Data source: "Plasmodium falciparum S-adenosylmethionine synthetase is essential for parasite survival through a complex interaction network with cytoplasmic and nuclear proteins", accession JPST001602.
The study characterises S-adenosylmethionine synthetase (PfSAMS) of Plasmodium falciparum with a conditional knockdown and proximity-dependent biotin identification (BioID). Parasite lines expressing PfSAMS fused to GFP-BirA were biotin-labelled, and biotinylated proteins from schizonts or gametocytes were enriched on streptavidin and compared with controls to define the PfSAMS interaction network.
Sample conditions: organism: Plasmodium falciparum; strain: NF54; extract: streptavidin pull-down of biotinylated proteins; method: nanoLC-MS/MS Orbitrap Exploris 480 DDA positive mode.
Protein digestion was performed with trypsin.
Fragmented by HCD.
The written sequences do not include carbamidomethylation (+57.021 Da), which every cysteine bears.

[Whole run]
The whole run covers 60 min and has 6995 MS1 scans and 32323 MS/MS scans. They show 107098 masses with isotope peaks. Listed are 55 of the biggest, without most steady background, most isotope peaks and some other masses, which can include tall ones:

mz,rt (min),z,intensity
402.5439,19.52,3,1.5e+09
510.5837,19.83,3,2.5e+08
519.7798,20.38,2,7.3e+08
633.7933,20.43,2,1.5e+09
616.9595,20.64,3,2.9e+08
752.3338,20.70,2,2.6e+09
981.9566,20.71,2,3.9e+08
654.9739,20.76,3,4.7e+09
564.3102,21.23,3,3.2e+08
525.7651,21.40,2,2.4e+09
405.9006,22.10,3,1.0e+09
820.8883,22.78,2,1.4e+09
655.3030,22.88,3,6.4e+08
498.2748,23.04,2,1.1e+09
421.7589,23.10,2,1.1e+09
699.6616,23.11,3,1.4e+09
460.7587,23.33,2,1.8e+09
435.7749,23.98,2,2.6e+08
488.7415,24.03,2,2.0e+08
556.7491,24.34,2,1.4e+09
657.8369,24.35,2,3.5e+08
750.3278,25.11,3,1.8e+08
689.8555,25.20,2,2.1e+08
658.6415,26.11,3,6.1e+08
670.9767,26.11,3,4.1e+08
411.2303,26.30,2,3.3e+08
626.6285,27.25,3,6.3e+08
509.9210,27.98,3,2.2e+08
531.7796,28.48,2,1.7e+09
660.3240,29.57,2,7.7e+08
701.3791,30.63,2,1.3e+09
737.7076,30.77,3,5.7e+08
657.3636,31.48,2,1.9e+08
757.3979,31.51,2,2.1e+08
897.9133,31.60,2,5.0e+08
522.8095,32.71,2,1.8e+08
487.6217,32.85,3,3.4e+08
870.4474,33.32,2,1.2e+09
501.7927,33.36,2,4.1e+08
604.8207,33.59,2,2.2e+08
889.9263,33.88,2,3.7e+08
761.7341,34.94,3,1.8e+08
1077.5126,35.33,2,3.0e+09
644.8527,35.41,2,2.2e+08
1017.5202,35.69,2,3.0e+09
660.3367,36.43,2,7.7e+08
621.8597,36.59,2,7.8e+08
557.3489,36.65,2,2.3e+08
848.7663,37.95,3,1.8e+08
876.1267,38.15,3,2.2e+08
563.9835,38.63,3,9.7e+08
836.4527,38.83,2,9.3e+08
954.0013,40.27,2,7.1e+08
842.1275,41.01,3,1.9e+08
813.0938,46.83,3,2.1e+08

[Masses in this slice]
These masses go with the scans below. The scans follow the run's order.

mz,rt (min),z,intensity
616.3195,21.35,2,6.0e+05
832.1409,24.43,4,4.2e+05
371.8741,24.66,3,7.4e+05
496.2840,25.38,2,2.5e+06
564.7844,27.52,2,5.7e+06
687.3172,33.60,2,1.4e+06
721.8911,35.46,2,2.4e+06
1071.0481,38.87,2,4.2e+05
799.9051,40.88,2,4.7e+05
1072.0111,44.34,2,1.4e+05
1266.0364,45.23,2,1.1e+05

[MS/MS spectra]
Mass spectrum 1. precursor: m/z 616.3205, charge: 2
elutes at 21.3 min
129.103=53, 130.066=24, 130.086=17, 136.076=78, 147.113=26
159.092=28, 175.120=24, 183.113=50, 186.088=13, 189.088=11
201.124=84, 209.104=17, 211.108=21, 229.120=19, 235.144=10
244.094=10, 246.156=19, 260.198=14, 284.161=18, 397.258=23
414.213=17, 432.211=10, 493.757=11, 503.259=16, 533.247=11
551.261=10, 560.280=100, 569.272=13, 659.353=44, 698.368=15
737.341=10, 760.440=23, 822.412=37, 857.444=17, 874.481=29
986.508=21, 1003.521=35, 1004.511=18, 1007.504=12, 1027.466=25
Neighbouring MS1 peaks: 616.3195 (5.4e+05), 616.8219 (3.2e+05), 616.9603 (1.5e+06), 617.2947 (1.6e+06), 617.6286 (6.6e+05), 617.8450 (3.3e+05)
Possible peptides:
* EVENSIYHLK (confidence 99%)
Annotation: 129.103 y1-H2O; 130.086 y1-NH3; 136.076 Y immonium; 147.113 y1; 201.124 a2; 211.108 b2-H2O; 229.120 b2; 244.094 int(EN); 260.198 y2; 397.258 y3; 414.213 int(IYH); 493.757 y8-NH3++; 760.440 y6; 857.444 y7-NH3; 874.481 y7; 986.508 y8-NH3; 1003.521 y8

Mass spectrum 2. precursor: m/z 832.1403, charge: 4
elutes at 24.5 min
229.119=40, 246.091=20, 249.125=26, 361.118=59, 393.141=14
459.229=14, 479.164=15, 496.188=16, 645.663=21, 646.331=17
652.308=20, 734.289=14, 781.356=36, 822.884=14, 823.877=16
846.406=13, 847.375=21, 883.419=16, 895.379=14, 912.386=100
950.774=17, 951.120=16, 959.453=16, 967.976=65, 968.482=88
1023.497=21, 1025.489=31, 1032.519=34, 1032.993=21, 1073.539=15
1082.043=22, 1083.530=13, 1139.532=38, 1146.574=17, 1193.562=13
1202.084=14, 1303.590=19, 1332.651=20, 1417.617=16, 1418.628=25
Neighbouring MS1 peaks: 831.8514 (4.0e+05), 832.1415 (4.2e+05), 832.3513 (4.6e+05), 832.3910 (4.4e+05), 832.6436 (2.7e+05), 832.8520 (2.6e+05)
Possible peptides:
* EVFTGEENQEVEPSIKEEYIKDENNNNK (confidence 60%)
Annotation: 229.119 b2; 459.229 b4-H2O; 645.663 y16+++; 847.375 y7; 959.453 y16-NH3++; 967.976 y16++; 968.482 y16++ 13C; 1023.497 y17-H2O++; 1032.519 y17++; 1073.539 y18-NH3++; 1082.043 y18++; 1146.574 y19++; 1202.084 y20-NH3++

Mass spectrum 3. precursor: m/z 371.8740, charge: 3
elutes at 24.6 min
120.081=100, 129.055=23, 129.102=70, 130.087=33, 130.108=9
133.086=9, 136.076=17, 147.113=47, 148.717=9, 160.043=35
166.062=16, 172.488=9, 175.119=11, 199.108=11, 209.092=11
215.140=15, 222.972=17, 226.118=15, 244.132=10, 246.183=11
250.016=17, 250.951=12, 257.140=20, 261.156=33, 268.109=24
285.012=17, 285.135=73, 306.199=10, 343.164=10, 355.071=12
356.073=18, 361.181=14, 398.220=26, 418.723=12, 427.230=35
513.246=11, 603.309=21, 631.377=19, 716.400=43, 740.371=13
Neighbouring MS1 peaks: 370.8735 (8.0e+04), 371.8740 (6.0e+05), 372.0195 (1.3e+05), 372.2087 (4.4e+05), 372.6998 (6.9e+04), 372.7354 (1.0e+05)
Possible peptides:
* IFHIDNLNK (confidence 99%)
Annotation: 120.081 F immonium; 129.102 y1-H2O; 130.087 y1-NH3; 147.113 y1; 244.132 y2-NH3; 257.140 int(FH-CO); 261.156 b2; 285.135 int(FH); 343.164 int(IDN); 398.220 b3; 418.723 b7-NH3++; 427.230 b7++; 513.246 int(FHID); 603.309 y5; 716.400 y6; 740.371 b6

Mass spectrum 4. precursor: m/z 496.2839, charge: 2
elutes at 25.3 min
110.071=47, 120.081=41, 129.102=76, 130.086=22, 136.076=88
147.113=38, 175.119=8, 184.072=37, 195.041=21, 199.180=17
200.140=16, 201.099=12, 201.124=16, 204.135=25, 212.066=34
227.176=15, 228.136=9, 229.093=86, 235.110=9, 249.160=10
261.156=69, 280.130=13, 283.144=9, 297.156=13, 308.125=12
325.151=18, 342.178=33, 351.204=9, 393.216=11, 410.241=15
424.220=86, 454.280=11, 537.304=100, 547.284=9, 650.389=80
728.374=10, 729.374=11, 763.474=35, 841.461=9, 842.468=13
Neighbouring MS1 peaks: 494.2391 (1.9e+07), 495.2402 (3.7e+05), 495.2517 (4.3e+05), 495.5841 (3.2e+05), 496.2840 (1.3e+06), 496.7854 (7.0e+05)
Possible peptides:
* NNLILYGGK (confidence 98%)
Annotation: 129.102 y1-H2O; 130.086 y1-NH3; 136.076 Y immonium; 147.113 y1; 199.180 int(LI-CO); 200.140 int(NL-CO); 201.099 a2; 204.135 y2; 212.066 b2-NH3; 227.176 int(LI); 228.136 int(NL); 229.093 b2; 261.156 y3; 325.151 b3-NH3; 342.178 b3; 424.220 y4; 537.304 y5; 650.389 y6; 763.474 y7

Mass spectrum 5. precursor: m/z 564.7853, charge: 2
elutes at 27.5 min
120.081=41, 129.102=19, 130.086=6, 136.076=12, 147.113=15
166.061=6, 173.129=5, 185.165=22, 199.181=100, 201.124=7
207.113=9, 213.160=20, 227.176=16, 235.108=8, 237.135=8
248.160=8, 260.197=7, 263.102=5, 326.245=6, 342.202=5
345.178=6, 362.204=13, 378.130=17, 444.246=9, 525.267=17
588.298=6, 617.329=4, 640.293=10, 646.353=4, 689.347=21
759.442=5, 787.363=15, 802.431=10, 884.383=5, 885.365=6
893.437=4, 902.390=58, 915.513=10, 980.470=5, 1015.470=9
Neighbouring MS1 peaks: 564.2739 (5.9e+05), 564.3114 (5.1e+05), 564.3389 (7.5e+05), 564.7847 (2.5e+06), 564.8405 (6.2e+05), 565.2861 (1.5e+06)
Possible peptides:
* LIDFDYNTK (confidence 99%)
Annotation: 120.081 F immonium; 129.102 y1-H2O; 130.086 y1-NH3; 136.076 Y immonium; 147.113 y1; 199.181 a2; 227.176 b2; 235.108 int(DF-CO); 248.160 y2; 263.102 int(DF); 342.202 b3; 345.178 y3-NH3; 362.204 y3; 378.130 int(DFD); 525.267 y4; 640.293 y5; 787.363 y6; 884.383 y7-H2O; 885.365 y7-NH3; 902.390 y7; 1015.470 y8
Likely interfering peptide: LVLITGSPEAK, 2+, precursor 564.34. Ions: 213.160 b2; 326.245 b3; 444.246 y4; 588.298 y6; 689.347 y7; 802.431 y8; 915.513 y9

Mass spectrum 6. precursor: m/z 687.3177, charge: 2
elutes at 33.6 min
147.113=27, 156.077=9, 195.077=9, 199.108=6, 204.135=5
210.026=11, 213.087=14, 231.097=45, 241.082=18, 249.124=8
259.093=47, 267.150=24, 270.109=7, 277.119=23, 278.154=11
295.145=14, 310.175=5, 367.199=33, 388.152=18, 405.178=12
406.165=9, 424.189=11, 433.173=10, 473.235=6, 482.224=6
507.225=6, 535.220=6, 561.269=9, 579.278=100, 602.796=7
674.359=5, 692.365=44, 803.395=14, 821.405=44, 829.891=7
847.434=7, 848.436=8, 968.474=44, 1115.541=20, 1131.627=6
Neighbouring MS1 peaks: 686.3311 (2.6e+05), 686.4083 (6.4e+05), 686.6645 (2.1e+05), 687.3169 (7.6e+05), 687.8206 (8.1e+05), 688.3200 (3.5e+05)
Possible peptides:
* EEFFELPDGYK (confidence 99%)
Annotation: 147.113 y1; 213.087 int(PD); 231.097 a2; 241.082 b2-H2O; 249.124 int(EF-CO); 259.093 b2; 267.150 int(FF-CO); 270.109 int(PDG); 277.119 int(EF); 295.145 int(FF); 310.175 y2; 367.199 y3; 388.152 b3-H2O; 406.165 b3; 424.189 int(EFF); 433.173 int(PDGY); 482.224 y4; 535.220 b4-H2O; 561.269 y5-H2O; 579.278 y5; 674.359 y6-H2O; 692.365 y6; 803.395 y7-H2O; 821.405 y7; 968.474 y8; 1115.541 y9

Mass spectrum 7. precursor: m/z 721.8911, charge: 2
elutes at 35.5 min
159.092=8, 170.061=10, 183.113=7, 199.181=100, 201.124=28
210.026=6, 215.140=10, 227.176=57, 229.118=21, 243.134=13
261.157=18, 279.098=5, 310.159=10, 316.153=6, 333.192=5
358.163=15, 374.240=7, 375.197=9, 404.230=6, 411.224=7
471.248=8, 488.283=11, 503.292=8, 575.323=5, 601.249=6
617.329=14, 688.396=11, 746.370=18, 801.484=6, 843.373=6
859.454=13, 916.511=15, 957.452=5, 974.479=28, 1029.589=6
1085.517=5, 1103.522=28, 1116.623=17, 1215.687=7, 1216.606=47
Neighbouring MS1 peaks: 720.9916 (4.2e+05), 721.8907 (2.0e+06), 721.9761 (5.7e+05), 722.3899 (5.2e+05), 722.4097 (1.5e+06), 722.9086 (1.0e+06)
Possible peptides:
* LILEDIENEINK (confidence 99%)
Annotation: 199.181 a2; 215.140 int(LE-CO); 227.176 b2; 243.134 int(LE); 261.157 y2; 358.163 int(LED); 374.240 y3; 471.248 int(ILED); 617.329 y5; 746.370 y6; 859.454 y7; 957.452 y8-NH3; 974.479 y8; 1085.517 y9-H2O; 1103.522 y9; 1216.606 y10
Likely interfering peptide: EVVSLDLSIINNK, 2+, precursor 722.41. Ions: 229.118 b2; 375.197 y3; 488.283 y4; 688.396 y6; 801.484 y7; 916.511 y8; 1029.589 y9; 1116.623 y10

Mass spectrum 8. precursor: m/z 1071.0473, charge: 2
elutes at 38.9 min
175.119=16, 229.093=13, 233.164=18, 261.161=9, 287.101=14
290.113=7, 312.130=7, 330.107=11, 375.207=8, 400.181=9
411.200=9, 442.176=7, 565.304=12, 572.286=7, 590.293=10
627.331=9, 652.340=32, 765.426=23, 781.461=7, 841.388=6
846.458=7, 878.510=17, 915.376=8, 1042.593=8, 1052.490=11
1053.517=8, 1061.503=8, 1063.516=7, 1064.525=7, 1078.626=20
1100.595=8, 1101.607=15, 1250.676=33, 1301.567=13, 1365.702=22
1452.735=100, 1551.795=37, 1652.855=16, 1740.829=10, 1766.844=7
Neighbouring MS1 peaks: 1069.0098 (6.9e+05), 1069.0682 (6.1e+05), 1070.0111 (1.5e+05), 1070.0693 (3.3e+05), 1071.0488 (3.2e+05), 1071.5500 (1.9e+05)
Possible peptides:
* IFNNTVSDGDSLLLSNLYR (confidence 99%)
Annotation: 175.119 y1; 229.093 int(NN); 233.164 a2; 261.161 b2; 375.207 b3; 565.304 y4; 572.286 b5-H2O; 590.293 b5; 652.340 y5; 765.426 y6; 878.510 y7; 1078.626 y9; 1250.676 y11; 1365.702 y12; 1452.735 y13; 1551.795 y14; 1652.855 y15

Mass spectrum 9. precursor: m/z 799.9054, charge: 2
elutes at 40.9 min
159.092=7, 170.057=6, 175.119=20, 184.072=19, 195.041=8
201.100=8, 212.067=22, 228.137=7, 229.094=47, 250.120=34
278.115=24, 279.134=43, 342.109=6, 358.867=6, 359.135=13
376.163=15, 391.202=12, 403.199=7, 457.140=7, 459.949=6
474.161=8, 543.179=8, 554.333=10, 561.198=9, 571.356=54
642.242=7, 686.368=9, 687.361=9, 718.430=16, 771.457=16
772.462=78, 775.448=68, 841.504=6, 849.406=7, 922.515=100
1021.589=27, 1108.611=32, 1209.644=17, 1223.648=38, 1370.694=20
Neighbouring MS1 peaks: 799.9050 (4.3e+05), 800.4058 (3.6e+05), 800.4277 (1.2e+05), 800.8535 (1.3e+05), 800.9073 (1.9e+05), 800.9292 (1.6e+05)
Possible peptides:
* NNFDSVFGFPSIVR (confidence 99%)
Annotation: 175.119 y1; 201.100 a2; 212.067 b2-NH3; 229.094 b2; 359.135 b3-NH3; 376.163 b3; 391.202 int(SVFG); 474.161 b4-NH3; 554.333 y5-NH3; 561.198 b5-NH3; 571.356 y5; 718.430 y6; 775.448 y7; 922.515 y8; 1021.589 y9; 1108.611 y10; 1223.648 y11; 1370.694 y12

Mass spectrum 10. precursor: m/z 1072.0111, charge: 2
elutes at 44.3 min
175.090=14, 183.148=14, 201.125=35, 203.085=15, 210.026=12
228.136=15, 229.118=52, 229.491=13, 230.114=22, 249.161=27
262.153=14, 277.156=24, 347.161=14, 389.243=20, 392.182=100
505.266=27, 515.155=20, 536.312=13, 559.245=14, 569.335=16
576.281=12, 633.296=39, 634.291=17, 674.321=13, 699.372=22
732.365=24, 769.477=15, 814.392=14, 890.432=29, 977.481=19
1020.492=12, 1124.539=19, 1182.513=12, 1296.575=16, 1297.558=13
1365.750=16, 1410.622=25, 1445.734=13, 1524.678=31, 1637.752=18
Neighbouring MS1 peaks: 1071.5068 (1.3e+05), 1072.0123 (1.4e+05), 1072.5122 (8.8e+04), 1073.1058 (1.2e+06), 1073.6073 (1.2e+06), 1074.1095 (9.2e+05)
Possible peptides:
* DIYLLNNGDFYDYFLEK at M+1 (confidence 99%)
Annotation: 201.125 a2; 228.136 int(LN); 229.118 b2; 249.161 int(IY-CO); 277.156 int(IY); 389.243 y3; 392.182 b3; 505.266 b4; 536.312 y4; 699.372 y5; 814.392 y6; 977.481 y7; 1124.539 y8; 1296.575 y10; 1410.622 y11; 1524.678 y12; 1637.752 y13

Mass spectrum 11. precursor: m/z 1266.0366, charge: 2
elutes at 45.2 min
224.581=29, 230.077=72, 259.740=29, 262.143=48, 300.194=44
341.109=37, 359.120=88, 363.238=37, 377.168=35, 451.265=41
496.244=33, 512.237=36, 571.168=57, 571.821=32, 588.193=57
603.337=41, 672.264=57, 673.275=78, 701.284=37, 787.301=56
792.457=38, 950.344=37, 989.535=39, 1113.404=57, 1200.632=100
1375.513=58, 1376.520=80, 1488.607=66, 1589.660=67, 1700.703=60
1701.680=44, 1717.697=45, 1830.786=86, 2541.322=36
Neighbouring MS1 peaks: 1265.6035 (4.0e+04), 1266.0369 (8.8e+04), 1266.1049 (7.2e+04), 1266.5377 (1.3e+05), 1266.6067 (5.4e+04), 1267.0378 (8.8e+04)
Possible peptides:
* NDENDIIQTLFDYYDCSYDK (confidence 99%)
Annotation: 230.077 b2; 262.143 y2; 341.109 b3-H2O; 359.120 b3; 512.237 y4; 571.168 b5-NH3; 588.193 b5; 672.264 y5; 673.275 a6; 701.284 b6; 787.301 y6; 950.344 y7; 1113.404 y8; 1375.513 y10; 1376.520 y10 13C; 1488.607 y11; 1589.660 y12; 1700.703 y13-NH3; 1717.697 y13; 1830.786 y14

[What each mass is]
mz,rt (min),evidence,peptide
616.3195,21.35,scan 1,EVENSIYHLK
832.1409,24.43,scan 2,EVFTGEENQEVEPSIKEEYIKDENNNNK (uncertain)
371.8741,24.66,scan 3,IFHIDNLNK
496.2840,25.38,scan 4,NNLILYGGK
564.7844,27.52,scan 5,LIDFDYNTK
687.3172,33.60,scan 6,EEFFELPDGYK
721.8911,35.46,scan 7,LILEDIENEINK
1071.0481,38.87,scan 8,IFNNTVSDGDSLLLSNLYR
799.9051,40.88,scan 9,NNFDSVFGFPSIVR
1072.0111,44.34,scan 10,DIYLLNNGDFYDYFLEK at M+1
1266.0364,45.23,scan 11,NDENDIIQTLFDYYDCSYDK